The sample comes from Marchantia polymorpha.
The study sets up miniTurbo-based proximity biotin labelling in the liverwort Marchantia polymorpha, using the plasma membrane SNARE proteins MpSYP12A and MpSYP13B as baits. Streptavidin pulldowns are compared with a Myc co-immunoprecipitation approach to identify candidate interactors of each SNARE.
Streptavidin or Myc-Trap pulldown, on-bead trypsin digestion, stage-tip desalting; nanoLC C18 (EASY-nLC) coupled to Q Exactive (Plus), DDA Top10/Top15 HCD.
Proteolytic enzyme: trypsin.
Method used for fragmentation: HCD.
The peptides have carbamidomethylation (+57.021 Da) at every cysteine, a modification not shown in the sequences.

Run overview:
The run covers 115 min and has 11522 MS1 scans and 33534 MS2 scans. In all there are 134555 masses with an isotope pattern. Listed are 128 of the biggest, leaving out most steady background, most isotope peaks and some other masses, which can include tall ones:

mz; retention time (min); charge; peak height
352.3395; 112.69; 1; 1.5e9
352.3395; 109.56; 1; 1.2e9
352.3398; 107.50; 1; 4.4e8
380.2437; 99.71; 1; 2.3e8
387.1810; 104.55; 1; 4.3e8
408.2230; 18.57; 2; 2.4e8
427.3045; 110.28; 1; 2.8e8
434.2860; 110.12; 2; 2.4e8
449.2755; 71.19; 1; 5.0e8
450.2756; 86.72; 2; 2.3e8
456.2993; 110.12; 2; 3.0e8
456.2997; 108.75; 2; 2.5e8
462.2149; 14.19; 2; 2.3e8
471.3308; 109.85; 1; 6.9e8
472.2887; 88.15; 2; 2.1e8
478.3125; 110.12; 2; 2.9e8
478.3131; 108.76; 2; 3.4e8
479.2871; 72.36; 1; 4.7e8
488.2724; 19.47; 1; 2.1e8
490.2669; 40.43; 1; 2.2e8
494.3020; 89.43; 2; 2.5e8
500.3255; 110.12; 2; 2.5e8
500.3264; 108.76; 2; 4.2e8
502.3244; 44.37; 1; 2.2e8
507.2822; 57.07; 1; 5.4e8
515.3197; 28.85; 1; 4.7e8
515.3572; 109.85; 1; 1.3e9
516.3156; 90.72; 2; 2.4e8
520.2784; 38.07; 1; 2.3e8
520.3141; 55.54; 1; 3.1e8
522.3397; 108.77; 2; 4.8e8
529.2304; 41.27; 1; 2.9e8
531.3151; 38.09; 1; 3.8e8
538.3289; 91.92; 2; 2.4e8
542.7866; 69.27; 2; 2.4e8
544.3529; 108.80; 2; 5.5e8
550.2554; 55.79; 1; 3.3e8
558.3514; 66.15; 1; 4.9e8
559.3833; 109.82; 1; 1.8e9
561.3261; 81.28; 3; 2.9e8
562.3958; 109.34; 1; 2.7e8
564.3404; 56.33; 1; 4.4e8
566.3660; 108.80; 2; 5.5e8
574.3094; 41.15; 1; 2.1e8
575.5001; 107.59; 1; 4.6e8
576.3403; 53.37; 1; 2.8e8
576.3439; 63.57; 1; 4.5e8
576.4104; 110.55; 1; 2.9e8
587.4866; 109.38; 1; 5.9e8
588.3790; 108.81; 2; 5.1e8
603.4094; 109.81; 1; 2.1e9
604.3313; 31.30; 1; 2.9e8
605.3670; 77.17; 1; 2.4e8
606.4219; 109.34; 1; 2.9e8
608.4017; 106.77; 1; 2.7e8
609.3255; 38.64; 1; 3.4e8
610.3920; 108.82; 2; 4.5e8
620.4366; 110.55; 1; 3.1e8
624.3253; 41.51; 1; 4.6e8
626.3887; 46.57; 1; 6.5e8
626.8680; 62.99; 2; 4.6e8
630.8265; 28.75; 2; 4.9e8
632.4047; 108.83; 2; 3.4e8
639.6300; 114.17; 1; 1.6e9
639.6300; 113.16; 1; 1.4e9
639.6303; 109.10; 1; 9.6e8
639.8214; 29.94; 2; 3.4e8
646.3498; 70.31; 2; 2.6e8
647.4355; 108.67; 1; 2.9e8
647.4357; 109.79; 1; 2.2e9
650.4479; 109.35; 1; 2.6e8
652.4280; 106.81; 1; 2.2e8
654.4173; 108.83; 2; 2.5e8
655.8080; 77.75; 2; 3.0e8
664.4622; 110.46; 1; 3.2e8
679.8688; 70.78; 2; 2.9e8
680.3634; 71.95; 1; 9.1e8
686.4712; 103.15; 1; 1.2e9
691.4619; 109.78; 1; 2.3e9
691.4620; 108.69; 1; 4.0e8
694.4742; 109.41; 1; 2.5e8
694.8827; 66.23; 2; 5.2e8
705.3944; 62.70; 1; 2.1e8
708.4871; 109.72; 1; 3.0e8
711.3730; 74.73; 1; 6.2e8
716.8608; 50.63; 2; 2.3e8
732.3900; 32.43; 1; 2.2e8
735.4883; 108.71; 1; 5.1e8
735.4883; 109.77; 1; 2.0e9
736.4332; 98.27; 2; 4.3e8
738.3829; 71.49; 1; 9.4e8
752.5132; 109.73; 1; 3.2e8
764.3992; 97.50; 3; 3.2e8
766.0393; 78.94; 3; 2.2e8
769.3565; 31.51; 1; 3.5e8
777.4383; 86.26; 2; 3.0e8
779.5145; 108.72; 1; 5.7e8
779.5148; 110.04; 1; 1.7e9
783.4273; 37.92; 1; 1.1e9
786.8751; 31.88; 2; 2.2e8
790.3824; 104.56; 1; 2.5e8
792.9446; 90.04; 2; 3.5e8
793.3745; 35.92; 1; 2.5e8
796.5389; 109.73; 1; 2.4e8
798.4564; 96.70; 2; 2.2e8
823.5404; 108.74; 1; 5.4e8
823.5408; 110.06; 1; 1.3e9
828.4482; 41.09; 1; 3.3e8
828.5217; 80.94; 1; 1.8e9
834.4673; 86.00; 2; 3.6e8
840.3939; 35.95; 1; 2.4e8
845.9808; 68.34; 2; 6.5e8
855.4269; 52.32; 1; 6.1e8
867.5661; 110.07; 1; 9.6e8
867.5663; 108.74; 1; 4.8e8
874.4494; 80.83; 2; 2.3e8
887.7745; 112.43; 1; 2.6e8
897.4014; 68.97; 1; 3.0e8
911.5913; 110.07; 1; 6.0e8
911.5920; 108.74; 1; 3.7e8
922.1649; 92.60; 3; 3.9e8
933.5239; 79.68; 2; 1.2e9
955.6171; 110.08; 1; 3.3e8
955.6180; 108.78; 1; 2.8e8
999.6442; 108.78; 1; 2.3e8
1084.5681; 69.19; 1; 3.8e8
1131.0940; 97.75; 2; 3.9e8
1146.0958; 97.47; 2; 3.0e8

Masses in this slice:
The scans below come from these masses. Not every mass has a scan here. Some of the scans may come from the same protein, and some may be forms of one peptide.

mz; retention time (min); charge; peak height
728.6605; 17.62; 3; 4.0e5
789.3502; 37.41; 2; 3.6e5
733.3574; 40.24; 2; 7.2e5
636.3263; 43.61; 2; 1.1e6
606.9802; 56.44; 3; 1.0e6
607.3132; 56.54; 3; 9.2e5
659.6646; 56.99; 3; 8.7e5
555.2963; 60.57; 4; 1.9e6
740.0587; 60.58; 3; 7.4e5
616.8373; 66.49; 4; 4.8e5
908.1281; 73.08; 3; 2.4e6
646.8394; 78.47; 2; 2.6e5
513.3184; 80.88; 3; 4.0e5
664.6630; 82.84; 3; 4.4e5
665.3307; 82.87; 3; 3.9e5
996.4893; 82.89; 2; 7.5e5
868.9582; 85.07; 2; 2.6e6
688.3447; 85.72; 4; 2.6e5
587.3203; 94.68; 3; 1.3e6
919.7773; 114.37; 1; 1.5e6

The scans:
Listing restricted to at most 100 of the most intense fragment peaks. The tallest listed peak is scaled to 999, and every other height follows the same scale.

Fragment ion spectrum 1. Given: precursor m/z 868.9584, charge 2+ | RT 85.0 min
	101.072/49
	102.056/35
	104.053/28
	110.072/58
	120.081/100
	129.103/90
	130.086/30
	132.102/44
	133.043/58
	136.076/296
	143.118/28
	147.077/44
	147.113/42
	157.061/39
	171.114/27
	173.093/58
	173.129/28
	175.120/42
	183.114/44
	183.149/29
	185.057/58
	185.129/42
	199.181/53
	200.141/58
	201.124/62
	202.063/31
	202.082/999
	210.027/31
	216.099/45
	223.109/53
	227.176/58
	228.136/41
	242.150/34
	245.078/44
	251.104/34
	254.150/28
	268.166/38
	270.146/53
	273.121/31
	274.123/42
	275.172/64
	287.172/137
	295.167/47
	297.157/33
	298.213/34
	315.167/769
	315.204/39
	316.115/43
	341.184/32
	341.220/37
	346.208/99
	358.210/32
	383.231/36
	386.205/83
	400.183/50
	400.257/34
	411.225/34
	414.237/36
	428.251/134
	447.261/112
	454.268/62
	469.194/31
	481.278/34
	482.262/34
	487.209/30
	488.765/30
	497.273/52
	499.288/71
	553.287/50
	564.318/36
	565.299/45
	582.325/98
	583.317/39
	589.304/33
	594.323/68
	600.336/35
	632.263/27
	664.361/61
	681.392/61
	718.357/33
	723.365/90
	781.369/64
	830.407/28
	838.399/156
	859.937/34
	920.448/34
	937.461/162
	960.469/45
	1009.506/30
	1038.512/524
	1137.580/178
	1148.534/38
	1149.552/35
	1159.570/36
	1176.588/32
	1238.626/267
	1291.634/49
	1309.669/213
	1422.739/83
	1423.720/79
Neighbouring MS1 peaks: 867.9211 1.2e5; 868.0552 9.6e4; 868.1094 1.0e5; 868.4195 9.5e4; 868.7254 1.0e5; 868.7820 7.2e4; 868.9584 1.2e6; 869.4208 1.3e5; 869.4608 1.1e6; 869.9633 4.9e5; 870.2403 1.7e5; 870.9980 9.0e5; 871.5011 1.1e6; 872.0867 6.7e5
Assignment: SNILATVTVDEFTAGAK 0.99
Source protein: Uncharacterized protein (AXG93_461s1220, A0A176VF96)
Annotated peaks:
ion	m/z
imm. E	102.056
imm. F	120.081
y_1-H2O	129.103
y_1-NH3	130.086
y_1	147.113
internal AT	173.093
b_2-NH3	185.057
internal LA	185.129
internal IL-CO	199.181
y_2-H2O	200.141
y_2-NH3	201.124
b_2	202.082
internal IL	227.176
internal NI	228.136
internal DE	245.078
y_3	275.172
a_3	287.172
b_3-H2O	297.157
internal ILA	298.213
b_3	315.167
internal NIL	341.220
y_4	346.208
a_4	400.257
b_4-NH3	411.225
b_4	428.251
y_5	447.261
b_5-H2O	481.278
b_5-NH3	482.262
b_5	499.288
b_6-H2O	582.325
y_6	594.323
b_6	600.336
b_7-H2O	681.392
y_7	723.365
y_8	838.399
y_9	937.461
y_10	1038.512
y_11	1137.580
y_12	1238.626
y_13	1309.669
y_14	1422.739

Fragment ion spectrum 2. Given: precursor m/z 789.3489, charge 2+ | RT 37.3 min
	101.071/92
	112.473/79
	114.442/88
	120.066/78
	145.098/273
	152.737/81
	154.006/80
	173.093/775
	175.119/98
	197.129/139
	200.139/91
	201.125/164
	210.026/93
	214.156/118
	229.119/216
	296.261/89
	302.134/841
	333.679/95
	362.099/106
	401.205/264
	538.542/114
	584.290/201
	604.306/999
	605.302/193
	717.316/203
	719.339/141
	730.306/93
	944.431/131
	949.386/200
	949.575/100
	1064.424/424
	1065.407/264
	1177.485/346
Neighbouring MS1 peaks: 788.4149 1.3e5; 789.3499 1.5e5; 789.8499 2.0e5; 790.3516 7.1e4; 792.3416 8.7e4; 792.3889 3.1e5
Assignment: TAEVLDDDDPSTSGR 0.99
Source protein: C2 DOCK-type domain-containing protein (AXG93_4542s1580, A0A176W0N7)
Annotated peaks:
ion	m/z
a_2	145.098
b_2	173.093
y_1	175.119
internal EV-CO	201.125
internal EV	229.119
b_3	302.134
b_4	401.205
y_6	604.306
y_7	719.339
y_14-NH3²⁺	730.306
y_9	949.386
y_10	1064.424
y_11	1177.485

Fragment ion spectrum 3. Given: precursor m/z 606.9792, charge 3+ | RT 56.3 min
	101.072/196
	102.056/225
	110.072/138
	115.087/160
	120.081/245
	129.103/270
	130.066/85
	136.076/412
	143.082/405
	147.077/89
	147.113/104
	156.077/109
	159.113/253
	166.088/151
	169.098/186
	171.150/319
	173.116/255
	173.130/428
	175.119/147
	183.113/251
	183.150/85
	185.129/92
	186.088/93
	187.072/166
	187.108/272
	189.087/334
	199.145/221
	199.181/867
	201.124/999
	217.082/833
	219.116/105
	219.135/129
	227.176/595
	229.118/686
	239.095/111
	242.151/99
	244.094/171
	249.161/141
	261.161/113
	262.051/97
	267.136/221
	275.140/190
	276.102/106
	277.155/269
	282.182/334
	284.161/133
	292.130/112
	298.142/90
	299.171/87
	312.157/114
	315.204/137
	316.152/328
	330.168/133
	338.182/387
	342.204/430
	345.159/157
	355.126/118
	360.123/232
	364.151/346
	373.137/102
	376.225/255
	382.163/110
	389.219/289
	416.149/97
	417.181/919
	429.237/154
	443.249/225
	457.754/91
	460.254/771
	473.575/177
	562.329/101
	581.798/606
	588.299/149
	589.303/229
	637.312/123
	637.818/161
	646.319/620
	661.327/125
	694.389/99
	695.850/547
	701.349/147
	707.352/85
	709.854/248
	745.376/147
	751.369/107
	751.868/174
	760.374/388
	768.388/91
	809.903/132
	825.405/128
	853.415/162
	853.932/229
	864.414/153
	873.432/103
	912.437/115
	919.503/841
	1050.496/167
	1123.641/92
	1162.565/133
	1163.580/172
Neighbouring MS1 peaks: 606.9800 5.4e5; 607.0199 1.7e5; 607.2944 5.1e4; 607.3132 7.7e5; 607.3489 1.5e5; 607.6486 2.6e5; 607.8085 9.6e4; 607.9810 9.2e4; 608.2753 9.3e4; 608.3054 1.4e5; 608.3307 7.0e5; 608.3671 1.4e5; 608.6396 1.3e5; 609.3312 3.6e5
Assignment: ISVEVEGGEPGAKVEYR 0.99
Source protein: rRNA 2'-O-methyltransferase fibrillarin (AXG93_3256s1430, A0A176VMA2)
Annotated peaks:
ion	m/z
imm. E	102.056
imm. Y	136.076
a_2	173.130
y_1	175.119
b_2-H2O	183.113
b_2	201.124
internal EGG	244.094
y_4-NH3²⁺	275.140
b_3-H2O	282.182
internal SVE-H2O	298.142
internal SVE	316.152
y_2	338.182
internal EGGE	373.137
b_4	429.237
y_8²⁺	460.254
y_11²⁺	581.798
y_12-H2O²⁺	637.312
y_12-H2O²⁺ iso1	637.818
y_12²⁺	646.319
y_5	694.389
y_13²⁺	695.850
y_14-H2O²⁺	751.369
y_14-NH3²⁺	751.868
y_14²⁺	760.374
y_15²⁺	809.903
y_16²⁺	853.415
y_8	919.503

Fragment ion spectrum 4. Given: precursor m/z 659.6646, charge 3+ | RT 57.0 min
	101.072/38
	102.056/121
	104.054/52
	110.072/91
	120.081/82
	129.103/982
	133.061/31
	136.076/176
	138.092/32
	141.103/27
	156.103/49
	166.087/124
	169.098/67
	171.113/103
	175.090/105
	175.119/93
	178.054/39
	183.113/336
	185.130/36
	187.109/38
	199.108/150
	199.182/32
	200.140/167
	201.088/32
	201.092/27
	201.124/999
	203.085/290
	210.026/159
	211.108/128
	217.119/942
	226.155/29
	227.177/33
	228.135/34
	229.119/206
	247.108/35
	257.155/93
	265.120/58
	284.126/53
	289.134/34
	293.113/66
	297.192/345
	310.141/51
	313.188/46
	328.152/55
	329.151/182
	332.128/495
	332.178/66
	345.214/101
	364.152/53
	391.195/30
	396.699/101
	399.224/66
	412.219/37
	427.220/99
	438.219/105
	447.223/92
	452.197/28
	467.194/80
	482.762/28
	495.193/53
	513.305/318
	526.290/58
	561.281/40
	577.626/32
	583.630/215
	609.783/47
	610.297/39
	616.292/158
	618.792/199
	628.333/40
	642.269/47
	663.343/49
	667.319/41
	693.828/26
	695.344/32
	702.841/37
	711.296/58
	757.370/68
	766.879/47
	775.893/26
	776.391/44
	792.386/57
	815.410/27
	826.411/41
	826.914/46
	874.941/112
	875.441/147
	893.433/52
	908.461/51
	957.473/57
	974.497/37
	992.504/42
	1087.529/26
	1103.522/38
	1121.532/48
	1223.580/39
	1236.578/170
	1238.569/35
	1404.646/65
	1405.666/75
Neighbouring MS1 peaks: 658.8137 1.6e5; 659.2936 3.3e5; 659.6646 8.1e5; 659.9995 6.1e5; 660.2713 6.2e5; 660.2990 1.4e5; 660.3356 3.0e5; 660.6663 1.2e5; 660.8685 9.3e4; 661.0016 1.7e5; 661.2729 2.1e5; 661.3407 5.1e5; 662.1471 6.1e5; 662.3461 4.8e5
Assignment: EVPTEVVHETVEDPAKPT 0.99
Source protein: Uncharacterized protein (AXG93_3751s1060, A0A176W0X1)
Annotated peaks:
ion	m/z
a_1	102.056
imm. H	110.072
y_2-H2O	199.108
a_2	201.124
b_2-H2O	211.108
y_2	217.119
b_2	229.119
y_5²⁺	257.155
internal DPA	284.126
internal PAK	297.192
internal PTE-H2O	310.141
internal PTE	328.152
y_3	345.214
y_4-NH3	399.224
internal DPAK	412.219
b_4	427.220
y_5	513.305
internal PTEVV	526.290
b_10²⁺	561.281
y_16³⁺	583.630
y_6	628.333
internal PTEVVH	663.343
y_7	757.370
y_14-H2O²⁺	766.879
y_14²⁺	775.893
y_14²⁺ iso1	776.391
y_15²⁺	826.411
y_15²⁺ iso1	826.914
y_16²⁺	874.941
y_16²⁺ iso1	875.441
y_9	957.473
b_10-H2O	1103.522
b_10	1121.532
y_11	1223.580

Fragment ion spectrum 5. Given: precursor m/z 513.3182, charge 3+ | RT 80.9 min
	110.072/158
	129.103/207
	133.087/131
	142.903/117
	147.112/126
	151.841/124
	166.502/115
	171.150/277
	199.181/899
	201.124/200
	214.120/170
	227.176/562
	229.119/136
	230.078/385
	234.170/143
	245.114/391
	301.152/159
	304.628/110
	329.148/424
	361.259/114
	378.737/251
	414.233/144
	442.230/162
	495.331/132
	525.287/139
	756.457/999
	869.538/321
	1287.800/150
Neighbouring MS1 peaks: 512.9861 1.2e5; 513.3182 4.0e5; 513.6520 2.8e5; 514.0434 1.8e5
Assignment: LLLDGGVIPGIKVDK picked at isotope +1 0.90
Source protein: Fructose-bisphosphate aldolase (AXG93_4324s1250, A0A176VZW8)
Annotated peaks:
ion	m/z
y_1-H2O	129.103
y_1	147.112
a_2	199.181
internal LD-CO	201.124
b_2	227.176
internal LD	229.119
internal DGG	230.078
y_2-NH3	245.114
y_7²⁺	378.737
y_7	756.457
y_8	869.538

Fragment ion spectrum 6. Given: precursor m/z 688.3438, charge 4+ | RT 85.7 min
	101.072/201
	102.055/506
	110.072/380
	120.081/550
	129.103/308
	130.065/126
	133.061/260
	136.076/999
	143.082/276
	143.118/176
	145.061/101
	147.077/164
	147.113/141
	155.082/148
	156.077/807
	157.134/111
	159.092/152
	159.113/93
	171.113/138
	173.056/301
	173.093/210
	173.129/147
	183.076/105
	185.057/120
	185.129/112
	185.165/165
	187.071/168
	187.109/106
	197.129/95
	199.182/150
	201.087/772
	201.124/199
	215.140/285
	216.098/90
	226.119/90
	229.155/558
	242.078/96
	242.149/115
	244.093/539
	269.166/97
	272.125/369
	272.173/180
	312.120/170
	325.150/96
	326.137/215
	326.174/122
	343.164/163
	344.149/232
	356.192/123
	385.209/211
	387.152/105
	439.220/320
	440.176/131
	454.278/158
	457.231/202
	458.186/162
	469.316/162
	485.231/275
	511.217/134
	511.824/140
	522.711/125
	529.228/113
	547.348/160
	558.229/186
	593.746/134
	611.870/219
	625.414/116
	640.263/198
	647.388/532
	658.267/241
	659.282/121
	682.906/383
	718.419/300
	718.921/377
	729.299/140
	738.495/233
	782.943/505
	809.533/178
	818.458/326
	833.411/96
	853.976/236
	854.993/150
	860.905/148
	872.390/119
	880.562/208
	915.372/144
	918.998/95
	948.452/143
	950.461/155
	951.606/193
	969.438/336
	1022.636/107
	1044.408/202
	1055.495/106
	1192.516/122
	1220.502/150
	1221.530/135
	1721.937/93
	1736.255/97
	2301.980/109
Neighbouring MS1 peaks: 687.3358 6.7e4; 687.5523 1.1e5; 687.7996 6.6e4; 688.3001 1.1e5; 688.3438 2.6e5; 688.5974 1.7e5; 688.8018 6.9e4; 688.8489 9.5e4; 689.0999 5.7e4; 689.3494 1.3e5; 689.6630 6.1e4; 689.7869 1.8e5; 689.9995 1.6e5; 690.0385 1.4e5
Assignment: EAEQAEADAEAAEAAAEAAAAAIRPPKK 0.99
Source protein: MYB transcription factor (AXG93_3810s1260, A0A176VFF2)
Annotated peaks:
ion	m/z
imm. Q	101.072
a_1	102.055
y_1-H2O	129.103
y_1	147.113
a_2	173.093
b_2-H2O	183.076
b_2	201.087
internal AEA	272.125
b_3-H2O	312.120
internal AEAD	387.152
b_4-H2O	440.176
b_4	458.186
y_4	469.316
b_5-H2O	511.217
y_10²⁺	511.824
b_5	529.228
y_11²⁺	547.348
y_12²⁺	611.870
y_5	625.414
b_6-H2O	640.263
y_13²⁺	647.388
b_6	658.267
y_14²⁺	682.906
y_15²⁺	718.419
y_15²⁺ iso1	718.921
b_7	729.299
y_6	738.495
y_16²⁺	782.943
y_7	809.533
y_17²⁺	818.458
y_18²⁺	853.976
y_8	880.562
b_9	915.372
y_9	951.606
y_10	1022.636
b_10	1044.408

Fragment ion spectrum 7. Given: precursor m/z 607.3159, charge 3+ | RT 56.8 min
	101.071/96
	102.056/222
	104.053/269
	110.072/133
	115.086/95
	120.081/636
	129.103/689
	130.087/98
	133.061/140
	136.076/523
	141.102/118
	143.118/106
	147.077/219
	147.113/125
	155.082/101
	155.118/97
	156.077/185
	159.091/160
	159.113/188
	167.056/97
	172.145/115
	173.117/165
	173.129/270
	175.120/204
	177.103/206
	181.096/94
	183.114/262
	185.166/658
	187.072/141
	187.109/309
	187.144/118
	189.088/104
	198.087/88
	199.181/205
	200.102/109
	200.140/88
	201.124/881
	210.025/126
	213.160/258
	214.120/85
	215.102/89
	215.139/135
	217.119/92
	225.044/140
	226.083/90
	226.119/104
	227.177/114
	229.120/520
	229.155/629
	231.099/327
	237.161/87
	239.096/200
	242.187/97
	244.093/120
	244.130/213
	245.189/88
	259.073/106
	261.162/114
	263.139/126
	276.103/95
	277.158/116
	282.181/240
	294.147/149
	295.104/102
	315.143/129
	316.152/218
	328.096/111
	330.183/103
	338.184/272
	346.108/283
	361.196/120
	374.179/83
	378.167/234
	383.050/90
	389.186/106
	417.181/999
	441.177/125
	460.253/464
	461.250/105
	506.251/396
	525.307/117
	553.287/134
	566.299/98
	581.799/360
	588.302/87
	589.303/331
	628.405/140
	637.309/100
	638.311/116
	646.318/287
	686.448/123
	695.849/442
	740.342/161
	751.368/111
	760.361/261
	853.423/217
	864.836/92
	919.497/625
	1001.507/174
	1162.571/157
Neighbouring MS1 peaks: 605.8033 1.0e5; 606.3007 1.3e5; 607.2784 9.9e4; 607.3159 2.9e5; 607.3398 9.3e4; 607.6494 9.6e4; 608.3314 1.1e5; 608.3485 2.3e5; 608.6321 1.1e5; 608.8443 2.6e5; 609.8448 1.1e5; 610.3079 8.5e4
Assignment: ISVEVEGGEPGAKVEYR picked at isotope +1 0.99
Source protein: rRNA 2'-O-methyltransferase fibrillarin (AXG93_3256s1430, A0A176VMA2)
Annotated peaks:
ion	m/z
imm. E	102.056
imm. Y	136.076
a_2	173.129
y_1	175.120
b_2-H2O	183.114
b_2	201.124
internal EGG-H2O	226.083
internal PGA	226.119
internal EGG	244.093
b_3-H2O	282.181
internal SVE	316.152
y_2	338.184
y_8²⁺	460.253
y_10²⁺	553.287
y_4	566.299
y_11²⁺	581.799
y_12-H2O²⁺	637.309
y_12²⁺	646.318
y_13²⁺	695.849
y_14-H2O²⁺	751.368
y_14²⁺	760.361
y_16²⁺	853.423
y_8	919.497
y_11	1162.571

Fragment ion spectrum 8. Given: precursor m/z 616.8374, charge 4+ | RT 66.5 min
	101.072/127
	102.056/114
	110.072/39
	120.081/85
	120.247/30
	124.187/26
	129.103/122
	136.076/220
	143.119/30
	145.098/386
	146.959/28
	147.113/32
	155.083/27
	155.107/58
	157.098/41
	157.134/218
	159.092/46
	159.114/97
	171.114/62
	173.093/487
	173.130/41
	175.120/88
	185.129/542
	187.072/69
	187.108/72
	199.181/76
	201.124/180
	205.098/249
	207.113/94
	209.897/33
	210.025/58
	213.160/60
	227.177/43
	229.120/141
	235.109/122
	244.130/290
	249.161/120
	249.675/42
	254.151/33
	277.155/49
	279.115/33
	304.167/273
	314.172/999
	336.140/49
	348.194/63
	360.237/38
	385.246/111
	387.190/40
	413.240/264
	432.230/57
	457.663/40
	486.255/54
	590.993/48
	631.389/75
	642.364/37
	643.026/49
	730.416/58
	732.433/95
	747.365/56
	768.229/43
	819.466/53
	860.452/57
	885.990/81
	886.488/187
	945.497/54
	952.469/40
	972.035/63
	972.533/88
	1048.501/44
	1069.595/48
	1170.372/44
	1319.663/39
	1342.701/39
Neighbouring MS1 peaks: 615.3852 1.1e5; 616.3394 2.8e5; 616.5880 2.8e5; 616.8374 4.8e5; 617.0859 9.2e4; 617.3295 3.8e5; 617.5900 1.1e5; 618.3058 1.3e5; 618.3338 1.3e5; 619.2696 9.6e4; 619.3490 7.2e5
Assignment: TAAYIATPGKGILAADESTGTIGKR picked at isotope +2 0.90
Source protein: Fructose-bisphosphate aldolase (AXG93_4324s1250, A0A176VZW8)
Annotated peaks:
ion	m/z
imm. E	102.056
imm. Y	136.076
a_2	145.098
b_2-H2O	155.083
b_2	173.093
y_1	175.120
b_3	244.130
internal AYI	348.194
y_3	360.237
y_18³⁺	590.993
y_6	631.389
y_7	732.433
y_8	819.466
y_18²⁺	885.990
y_18²⁺ iso1	886.488
y_20²⁺	972.035
y_20²⁺ iso1	972.533

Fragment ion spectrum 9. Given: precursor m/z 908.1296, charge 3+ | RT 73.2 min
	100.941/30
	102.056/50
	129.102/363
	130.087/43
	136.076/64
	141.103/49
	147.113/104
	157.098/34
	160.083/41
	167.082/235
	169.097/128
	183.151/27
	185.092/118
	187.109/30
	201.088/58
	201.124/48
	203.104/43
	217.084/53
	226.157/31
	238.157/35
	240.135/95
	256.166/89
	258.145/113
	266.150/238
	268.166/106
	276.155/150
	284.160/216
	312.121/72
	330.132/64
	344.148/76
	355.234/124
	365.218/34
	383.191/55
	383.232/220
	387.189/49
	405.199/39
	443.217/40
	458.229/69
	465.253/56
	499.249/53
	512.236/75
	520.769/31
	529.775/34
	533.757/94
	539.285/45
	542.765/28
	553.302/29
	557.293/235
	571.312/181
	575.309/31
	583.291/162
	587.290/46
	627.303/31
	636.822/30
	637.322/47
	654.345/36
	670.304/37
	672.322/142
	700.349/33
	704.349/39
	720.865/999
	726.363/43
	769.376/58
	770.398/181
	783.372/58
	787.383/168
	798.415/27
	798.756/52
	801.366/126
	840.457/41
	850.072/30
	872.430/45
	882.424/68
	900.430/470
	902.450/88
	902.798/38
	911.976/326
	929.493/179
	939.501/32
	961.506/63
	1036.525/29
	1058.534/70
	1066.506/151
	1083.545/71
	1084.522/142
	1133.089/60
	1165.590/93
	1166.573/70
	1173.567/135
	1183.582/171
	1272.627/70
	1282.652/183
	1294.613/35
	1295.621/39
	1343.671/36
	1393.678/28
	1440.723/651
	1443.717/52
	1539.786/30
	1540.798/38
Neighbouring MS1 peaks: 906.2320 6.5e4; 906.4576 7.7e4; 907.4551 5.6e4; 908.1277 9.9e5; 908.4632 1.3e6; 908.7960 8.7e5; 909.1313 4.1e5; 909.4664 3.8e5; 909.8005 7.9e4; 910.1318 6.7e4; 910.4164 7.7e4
Assignment: [+42.0106]-ASEKVDEVPSVVPAVDEPKEAVEEK 0.99
Source protein: Uncharacterized protein (AXG93_3751s1060, A0A176W0X1)
Annotated peaks:
ion	m/z
imm. E	102.056
y_1-H2O	129.102
y_1-NH3	130.087
internal PA-CO	141.103
y_1	147.113
internal PS-CO	157.098
internal PS-H2O	167.082
internal PA	169.097
internal PS	185.092
internal SV	187.109
b_2	201.088
y_3²⁺	203.104
internal SE	217.084
internal PK	226.157
y_2-H2O	258.145
internal VPS-H2O	266.150
internal VPA	268.166
y_2	276.155
internal VPS	284.160
b_3-H2O	312.121
b_3	330.132
internal VDE	344.148
internal PAVD	383.191
internal VPSV	383.232
y_3-H2O	387.189
y_3	405.199
internal VDEV	443.217
b_4	458.229
y_8²⁺	465.253
b_9²⁺	499.249
internal PAVDE	512.236
y_9-H2O²⁺	520.769
y_9²⁺	529.775
b_10-H2O²⁺	533.757
b_5-H2O	539.285
b_10²⁺	542.765
b_5	557.293
y_5	575.309
b_11-H2O²⁺	583.291
y_10²⁺	587.290
y_11²⁺	636.822
internal PKEAVE	654.345
b_6	672.322
y_6	704.349
y_13²⁺	720.865
y_14²⁺	770.398
b_7	801.366
b_8-H2O	882.424
b_8	900.430
precursor-NH3³⁺	902.450
y_17²⁺	911.976
y_8	929.493
y_18²⁺	961.506
y_9	1058.534
b_10-H2O	1066.506
y_20²⁺	1083.545
b_10	1084.522
y_21²⁺	1133.089
b_11-H2O	1165.590
b_11-NH3	1166.573
y_10	1173.567
b_11	1183.582
y_11	1272.627
b_12	1282.652
y_12	1343.671
y_13	1440.723
y_14	1539.786
y_14 iso1	1540.798

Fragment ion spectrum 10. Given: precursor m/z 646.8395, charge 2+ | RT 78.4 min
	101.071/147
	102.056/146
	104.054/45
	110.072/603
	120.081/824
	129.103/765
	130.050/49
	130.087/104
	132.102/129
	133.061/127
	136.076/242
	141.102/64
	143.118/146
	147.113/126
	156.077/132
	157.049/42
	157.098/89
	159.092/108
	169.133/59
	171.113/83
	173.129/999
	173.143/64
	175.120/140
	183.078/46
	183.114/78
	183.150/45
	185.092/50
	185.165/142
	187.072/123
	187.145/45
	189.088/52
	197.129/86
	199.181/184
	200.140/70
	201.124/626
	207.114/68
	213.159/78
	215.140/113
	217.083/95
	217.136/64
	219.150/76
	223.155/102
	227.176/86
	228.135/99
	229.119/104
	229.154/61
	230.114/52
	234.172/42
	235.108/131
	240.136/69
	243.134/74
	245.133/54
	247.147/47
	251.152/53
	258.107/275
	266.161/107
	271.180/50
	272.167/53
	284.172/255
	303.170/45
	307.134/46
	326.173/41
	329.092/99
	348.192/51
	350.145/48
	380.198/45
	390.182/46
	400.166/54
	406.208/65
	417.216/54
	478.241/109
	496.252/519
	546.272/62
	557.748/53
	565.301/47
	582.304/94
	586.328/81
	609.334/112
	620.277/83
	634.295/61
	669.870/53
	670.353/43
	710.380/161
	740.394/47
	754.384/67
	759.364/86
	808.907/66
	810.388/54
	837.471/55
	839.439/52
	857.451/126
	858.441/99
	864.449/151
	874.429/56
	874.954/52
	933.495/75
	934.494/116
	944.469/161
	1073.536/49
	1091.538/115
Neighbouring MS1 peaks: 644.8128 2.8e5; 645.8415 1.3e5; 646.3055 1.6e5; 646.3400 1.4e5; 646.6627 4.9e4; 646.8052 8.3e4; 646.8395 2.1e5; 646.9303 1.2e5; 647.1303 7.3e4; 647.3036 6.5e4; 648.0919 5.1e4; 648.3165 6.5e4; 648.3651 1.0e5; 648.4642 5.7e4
Assignment: SIFSFTIPDHK picked at isotope +1 0.99
Source protein: Uncharacterized protein (AXG93_461s1220, A0A176VF96)
Annotated peaks:
ion	m/z
imm. H	110.072
imm. F	120.081
y_1-H2O	129.103
y_1-NH3	130.087
y_1	147.113
a_2	173.129
b_2-H2O	183.114
internal TI-CO	187.145
internal TI-H2O	197.129
b_2	201.124
internal FS-CO	207.114
internal TI	215.140
internal FS	235.108
y_2-H2O	266.161
y_2	284.172
internal IPD	326.173
b_3	348.192
internal PDH	350.145
b_4-H2O	417.216
y_4-H2O	478.241
y_4	496.252
y_9²⁺	546.272
y_5	609.334
y_6	710.380
y_7-H2O	839.439
y_7	857.451
y_8	944.469
y_9-H2O	1073.536
y_9	1091.538

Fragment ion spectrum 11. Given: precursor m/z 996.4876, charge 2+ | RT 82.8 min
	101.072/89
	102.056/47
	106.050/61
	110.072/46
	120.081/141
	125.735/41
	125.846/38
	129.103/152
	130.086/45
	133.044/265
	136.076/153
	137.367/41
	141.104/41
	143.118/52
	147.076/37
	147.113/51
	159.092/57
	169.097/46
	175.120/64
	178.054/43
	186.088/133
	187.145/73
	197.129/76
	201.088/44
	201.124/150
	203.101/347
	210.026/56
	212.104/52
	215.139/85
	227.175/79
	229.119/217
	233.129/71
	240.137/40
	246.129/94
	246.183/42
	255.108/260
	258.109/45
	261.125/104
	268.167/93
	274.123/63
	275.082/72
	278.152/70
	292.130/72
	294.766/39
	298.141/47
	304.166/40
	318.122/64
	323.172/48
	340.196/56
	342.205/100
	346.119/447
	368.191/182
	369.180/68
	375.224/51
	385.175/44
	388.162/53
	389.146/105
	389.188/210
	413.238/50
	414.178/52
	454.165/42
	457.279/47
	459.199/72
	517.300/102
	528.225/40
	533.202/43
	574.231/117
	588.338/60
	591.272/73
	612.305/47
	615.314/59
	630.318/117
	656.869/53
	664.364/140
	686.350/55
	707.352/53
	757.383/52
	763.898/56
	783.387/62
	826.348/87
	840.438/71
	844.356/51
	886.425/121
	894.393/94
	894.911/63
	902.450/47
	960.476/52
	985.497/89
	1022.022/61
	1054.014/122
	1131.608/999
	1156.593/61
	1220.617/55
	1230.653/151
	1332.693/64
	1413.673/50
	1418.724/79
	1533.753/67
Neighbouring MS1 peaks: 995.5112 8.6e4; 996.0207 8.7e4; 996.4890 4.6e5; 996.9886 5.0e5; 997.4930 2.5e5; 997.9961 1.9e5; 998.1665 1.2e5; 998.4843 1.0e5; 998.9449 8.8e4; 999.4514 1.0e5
Assignment: ANCIDSTVPAEAVFAAEVK 0.99
Source protein: rRNA 2'-O-methyltransferase fibrillarin (AXG93_3256s1430, A0A176VMA2)
Annotated peaks:
ion	m/z
imm. E	102.056
imm. F	120.081
y_1-H2O	129.103
y_1-NH3	130.086
imm. C(cam)	133.044
y_1	147.113
b_2	186.088
y_2	246.183
internal VPA	268.167
internal PAE	298.141
a_3	318.122
b_3	346.119
internal PAEA	369.180
y_3	375.224
internal CID	389.146
b_4	459.199
y_5	517.300
b_5	574.231
internal PAEAVF	615.314
y_6	664.364
b_8-NH3	844.356
y_11	1131.608

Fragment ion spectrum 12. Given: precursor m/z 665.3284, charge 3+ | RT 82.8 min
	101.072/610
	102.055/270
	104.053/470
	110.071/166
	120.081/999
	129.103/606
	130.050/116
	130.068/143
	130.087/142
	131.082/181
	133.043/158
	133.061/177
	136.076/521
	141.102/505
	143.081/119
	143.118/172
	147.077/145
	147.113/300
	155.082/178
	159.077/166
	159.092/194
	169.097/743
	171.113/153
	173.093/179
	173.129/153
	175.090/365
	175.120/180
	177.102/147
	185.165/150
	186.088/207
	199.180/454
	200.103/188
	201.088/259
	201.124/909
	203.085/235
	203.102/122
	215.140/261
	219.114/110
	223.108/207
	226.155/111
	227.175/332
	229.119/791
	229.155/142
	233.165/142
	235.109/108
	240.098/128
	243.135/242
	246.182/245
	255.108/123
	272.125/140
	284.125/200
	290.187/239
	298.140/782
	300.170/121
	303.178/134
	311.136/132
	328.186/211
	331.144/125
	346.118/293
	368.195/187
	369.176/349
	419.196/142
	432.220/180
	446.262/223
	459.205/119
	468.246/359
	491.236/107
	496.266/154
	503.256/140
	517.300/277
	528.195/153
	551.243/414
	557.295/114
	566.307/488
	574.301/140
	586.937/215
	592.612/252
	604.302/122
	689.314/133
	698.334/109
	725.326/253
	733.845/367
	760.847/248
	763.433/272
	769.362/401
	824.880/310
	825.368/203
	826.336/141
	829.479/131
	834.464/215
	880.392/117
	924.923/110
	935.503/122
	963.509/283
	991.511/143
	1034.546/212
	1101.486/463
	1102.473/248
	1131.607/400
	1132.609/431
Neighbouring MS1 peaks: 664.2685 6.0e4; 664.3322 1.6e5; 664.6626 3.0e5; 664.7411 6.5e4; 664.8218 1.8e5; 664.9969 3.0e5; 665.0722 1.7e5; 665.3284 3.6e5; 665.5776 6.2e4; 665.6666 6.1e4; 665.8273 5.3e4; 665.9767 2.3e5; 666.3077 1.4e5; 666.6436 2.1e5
Assignment: ANCIDSTVPAEAVFAAEVK picked at isotope +2 0.90
Source protein: rRNA 2'-O-methyltransferase fibrillarin (AXG93_3256s1430, A0A176VMA2)
Annotated peaks:
ion	m/z
imm. E	102.055
imm. F	120.081
y_1-H2O	129.103
y_1-NH3	130.087
imm. C(cam)	133.043
y_1	147.113
b_2	186.088
y_2-NH3	229.155
y_2	246.182
b_3	346.118
y_4	446.262
b_4	459.205
y_5	517.300
y_11-H2O²⁺	557.295
y_11²⁺	566.307
y_7	763.433
y_8	834.464
y_9	963.509
y_10	1034.546
y_11	1131.607
y_11 iso1	1132.609

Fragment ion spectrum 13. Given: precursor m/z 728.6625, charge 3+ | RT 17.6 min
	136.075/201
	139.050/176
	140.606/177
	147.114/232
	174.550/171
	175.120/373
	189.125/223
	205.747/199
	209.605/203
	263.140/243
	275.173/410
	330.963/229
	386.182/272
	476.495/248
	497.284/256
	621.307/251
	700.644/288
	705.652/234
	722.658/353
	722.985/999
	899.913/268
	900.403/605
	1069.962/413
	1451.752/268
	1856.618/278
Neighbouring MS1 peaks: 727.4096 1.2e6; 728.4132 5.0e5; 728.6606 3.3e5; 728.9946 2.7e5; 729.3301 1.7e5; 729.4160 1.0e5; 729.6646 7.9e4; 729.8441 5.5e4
Assignment: unknown

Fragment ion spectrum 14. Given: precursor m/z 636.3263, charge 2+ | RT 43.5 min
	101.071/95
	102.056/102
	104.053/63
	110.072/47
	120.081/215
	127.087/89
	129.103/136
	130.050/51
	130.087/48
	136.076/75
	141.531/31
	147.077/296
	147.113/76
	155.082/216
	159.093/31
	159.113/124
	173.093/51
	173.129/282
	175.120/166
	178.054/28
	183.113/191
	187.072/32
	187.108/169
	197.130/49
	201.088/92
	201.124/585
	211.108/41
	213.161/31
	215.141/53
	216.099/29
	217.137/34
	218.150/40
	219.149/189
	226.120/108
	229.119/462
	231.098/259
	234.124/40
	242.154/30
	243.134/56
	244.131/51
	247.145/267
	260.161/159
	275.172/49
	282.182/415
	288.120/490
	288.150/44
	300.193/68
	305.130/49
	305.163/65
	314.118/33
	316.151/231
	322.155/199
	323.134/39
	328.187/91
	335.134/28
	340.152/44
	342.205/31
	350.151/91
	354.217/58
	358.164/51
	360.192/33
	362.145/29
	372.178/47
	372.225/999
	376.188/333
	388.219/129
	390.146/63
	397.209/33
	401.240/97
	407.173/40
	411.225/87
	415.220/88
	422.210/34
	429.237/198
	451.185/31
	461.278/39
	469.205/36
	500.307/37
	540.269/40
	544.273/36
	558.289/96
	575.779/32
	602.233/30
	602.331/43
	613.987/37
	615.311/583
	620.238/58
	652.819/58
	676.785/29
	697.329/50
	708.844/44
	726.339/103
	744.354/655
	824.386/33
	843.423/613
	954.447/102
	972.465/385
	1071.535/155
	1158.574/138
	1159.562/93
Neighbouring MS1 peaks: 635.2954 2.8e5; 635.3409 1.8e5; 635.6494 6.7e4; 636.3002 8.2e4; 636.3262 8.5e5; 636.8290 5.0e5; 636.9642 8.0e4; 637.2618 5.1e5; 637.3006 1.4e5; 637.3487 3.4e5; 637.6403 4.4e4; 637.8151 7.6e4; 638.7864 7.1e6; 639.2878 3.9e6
Compared with scan 3, the neutral mass is about 547.28 Da lighter. Shared peaks include that scan's b_2 and b_4. Shifted by that mass, divided by the ion's charge: scan 3's y_5 to 147.113 (y_1 here), y_8 to 372.225 (y_4 here), y_13²⁺ to 422.210 (y_9²⁺ here).
Assignment: ISVEVEGGEPGAK 0.99
Source protein: rRNA 2'-O-methyltransferase fibrillarin (AXG93_3256s1430, A0A176VMA2)
Annotated peaks:
ion	m/z
imm. E	102.056
internal PG-CO	127.087
y_1-H2O	129.103
y_1-NH3	130.087
y_1	147.113
internal PG	155.082
internal SV-CO	159.113
a_2	173.129
b_2-H2O	183.113
internal EG	187.072
internal SV	187.108
b_2	201.124
internal VE-H2O	211.108
y_2	218.150
internal PGA	226.120
internal VE	229.119
y_3	275.172
b_3-H2O	282.182
b_3	300.193
internal SVE	316.151
internal VEV	328.187
internal EVE-H2O	340.152
y_4-H2O	354.217
internal EVE	358.164
y_4	372.225
a_4	401.240
b_4-H2O	411.225
internal SVEV	415.220
y_9²⁺	422.210
b_4	429.237
y_6	558.289
y_7	615.311
y_8-H2O	726.339
y_8	744.354
y_9	843.423
y_10-H2O	954.447
y_10	972.465
y_11	1071.535
y_12	1158.574

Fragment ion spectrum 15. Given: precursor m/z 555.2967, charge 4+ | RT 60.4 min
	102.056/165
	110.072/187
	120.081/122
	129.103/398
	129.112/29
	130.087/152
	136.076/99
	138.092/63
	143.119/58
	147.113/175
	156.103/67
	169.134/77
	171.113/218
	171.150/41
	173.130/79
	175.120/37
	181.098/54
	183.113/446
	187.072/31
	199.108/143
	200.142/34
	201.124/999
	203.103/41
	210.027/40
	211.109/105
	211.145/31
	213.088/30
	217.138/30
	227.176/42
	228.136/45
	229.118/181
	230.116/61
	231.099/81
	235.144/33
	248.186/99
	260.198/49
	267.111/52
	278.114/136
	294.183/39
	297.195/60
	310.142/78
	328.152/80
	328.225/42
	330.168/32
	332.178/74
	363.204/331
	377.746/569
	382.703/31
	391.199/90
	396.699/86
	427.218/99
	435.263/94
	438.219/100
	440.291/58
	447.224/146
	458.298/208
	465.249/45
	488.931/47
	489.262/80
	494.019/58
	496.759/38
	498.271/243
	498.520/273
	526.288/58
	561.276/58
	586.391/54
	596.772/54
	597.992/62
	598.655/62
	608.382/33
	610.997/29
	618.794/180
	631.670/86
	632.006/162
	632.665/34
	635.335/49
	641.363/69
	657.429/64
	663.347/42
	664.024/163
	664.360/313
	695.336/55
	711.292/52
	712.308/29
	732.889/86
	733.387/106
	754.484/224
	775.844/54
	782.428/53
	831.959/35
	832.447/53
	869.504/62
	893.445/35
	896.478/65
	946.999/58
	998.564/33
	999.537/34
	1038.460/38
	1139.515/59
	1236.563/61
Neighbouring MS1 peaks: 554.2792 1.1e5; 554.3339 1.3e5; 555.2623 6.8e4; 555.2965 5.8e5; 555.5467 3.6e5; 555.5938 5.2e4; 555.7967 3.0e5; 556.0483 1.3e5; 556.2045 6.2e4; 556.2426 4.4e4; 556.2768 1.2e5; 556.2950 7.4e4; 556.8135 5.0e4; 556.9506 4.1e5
Compared with scan 4, the neutral mass is about 241.19 Da heavier. Shared peaks include scan 4's b_2, b_4 and b_10²⁺. Shifted by that mass, divided by the ion's charge: scan 4's y_2 to 458.298 (y_4 here), y_3 to 586.391 (y_5 here), y_5 to 754.484 (y_7 here), y_5²⁺ to 377.746 (y_7²⁺ here), y_6 to 869.504 (y_8 here).
Assignment: EVPTEVVHETVEDPAKPTLK 0.99
Source protein: Uncharacterized protein (AXG93_3751s1060, A0A176W0X1)
Annotated peaks:
ion	m/z
a_1	102.056
imm. H	110.072
y_1-H2O	129.103
y_1-NH3	130.087
y_1	147.113
internal PT-CO	171.113
internal PT-H2O	181.098
internal PT	199.108
internal AK	200.142
a_2	201.124
internal TE-CO	203.103
b_2-H2O	211.109
internal DP	213.088
b_2	229.118
internal TE	231.099
y_2	260.198
internal HE	267.111
internal PAK	297.195
internal PTE-H2O	310.142
internal PTE	328.152
internal TEV	330.168
y_7²⁺	377.746
b_4	427.218
y_8²⁺	435.263
y_4-H2O	440.291
y_4	458.298
internal EVVH	465.249
y_13³⁺	488.931
y_13³⁺ iso1	489.262
y_18⁴⁺	498.271
y_18⁴⁺ iso1	498.520
internal PTEVV	526.288
b_10²⁺	561.276
y_5	586.391
y_16³⁺	597.992
internal PAKPTL	608.382
y_17³⁺	631.670
y_17³⁺ iso1	632.006
y_6	657.429
internal PTEVVH	663.347
y_18³⁺	664.024
y_12²⁺	664.360
y_13²⁺	732.889
y_13²⁺ iso1	733.387
y_7	754.484
y_14²⁺	782.428
y_15²⁺	831.959
y_8	869.504
y_16²⁺	896.478
y_17²⁺	946.999
y_9	998.564

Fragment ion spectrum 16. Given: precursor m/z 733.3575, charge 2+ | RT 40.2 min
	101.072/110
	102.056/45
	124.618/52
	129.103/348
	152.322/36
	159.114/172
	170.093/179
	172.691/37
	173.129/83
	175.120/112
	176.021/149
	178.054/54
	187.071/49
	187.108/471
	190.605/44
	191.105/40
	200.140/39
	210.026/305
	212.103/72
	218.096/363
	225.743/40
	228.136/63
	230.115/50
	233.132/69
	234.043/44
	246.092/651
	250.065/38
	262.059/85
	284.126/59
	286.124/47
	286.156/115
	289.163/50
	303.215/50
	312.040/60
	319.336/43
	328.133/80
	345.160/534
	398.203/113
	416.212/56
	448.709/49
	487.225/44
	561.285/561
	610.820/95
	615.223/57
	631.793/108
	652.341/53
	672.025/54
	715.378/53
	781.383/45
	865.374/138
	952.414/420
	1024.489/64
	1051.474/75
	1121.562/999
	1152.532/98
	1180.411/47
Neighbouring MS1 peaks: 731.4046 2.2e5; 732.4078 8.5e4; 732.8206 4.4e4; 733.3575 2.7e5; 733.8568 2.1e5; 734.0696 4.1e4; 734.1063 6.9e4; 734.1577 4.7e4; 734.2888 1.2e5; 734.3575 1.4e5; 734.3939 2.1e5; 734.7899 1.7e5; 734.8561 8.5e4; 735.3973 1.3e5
Assignment: NMVPGESVYGEKR 0.98
Source protein: rRNA 2'-O-methyltransferase fibrillarin (AXG93_3256s1430, A0A176VMA2)
Annotated peaks:
ion	m/z
imm. E	102.056
internal SV-CO	159.114
y_1	175.120
internal GE	187.071
internal SV	187.108
a_2	218.096
b_2	246.092
internal PGE	284.126
y_2	303.215
b_3-NH3	328.133
b_3	345.160
y_10²⁺	561.285
y_11²⁺	610.820
y_5	652.341
y_10	1121.562

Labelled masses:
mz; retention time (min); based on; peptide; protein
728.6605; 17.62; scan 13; unknown; -
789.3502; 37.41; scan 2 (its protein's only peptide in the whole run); TAEVLDDDDPSTSGR; C2 DOCK-type domain-containing protein (A0A176W0N7) (rests on one peptide)
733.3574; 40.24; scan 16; NMVPGESVYGEKR; rRNA 2'-O-methyltransferase fibrillarin (A0A176VMA2)
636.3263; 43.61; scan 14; ISVEVEGGEPGAK; rRNA 2'-O-methyltransferase fibrillarin (A0A176VMA2)
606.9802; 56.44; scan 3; ISVEVEGGEPGAKVEYR; rRNA 2'-O-methyltransferase fibrillarin (A0A176VMA2)
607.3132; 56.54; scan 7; ISVEVEGGEPGAKVEYR picked at isotope +1; rRNA 2'-O-methyltransferase fibrillarin (A0A176VMA2)
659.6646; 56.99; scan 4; EVPTEVVHETVEDPAKPT; Uncharacterized protein (A0A176W0X1)
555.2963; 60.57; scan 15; EVPTEVVHETVEDPAKPTLK; Uncharacterized protein (A0A176W0X1)
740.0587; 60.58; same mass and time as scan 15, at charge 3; EVPTEVVHETVEDPAKPTLK; Uncharacterized protein (A0A176W0X1)
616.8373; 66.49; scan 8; TAAYIATPGKGILAADESTGTIGKR picked at isotope +2; Fructose-bisphosphate aldolase (A0A176VZW8)
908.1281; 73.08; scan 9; [+42.0106]-ASEKVDEVPSVVPAVDEPKEAVEEK; Uncharacterized protein (A0A176W0X1)
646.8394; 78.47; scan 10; SIFSFTIPDHK picked at isotope +1; Uncharacterized protein (A0A176VF96)
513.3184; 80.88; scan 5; LLLDGGVIPGIKVDK picked at isotope +1; Fructose-bisphosphate aldolase (A0A176VZW8)
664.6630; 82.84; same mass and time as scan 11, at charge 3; ANCIDSTVPAEAVFAAEVK; rRNA 2'-O-methyltransferase fibrillarin (A0A176VMA2)
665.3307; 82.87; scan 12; ANCIDSTVPAEAVFAAEVK picked at isotope +2; rRNA 2'-O-methyltransferase fibrillarin (A0A176VMA2)
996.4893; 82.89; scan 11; ANCIDSTVPAEAVFAAEVK; rRNA 2'-O-methyltransferase fibrillarin (A0A176VMA2)
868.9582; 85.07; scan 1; SNILATVTVDEFTAGAK; Uncharacterized protein (A0A176VF96)
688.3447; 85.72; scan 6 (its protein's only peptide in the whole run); EAEQAEADAEAAEAAAEAAAAAIRPPKK; MYB transcription factor (A0A176VFF2) (rests on one peptide)
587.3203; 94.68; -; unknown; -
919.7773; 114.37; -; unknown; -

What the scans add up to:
- Scans 1 and 10: 2 peptides of Uncharacterized protein (AXG93_461s1220, A0A176VF96). These scans cover residues 85-112 of its 286 residues.
- Scans 3, 7, 11, 12, 14 and 16: 4 peptides of rRNA 2'-O-methyltransferase fibrillarin (AXG93_3256s1430, A0A176VMA2). These scans cover residues 95-124 and 255-273 of its 312 residues.
- Scans 4, 9 and 15: 3 peptides of Uncharacterized protein (AXG93_3751s1060, A0A176W0X1). These scans cover residues 2-26 and 90-109 of its 120 residues.
- Scans 5 and 8: 2 peptides of Fructose-bisphosphate aldolase (AXG93_4324s1250, A0A176VZW8). These scans cover residues 15-39 and 92-106 of its 367 residues.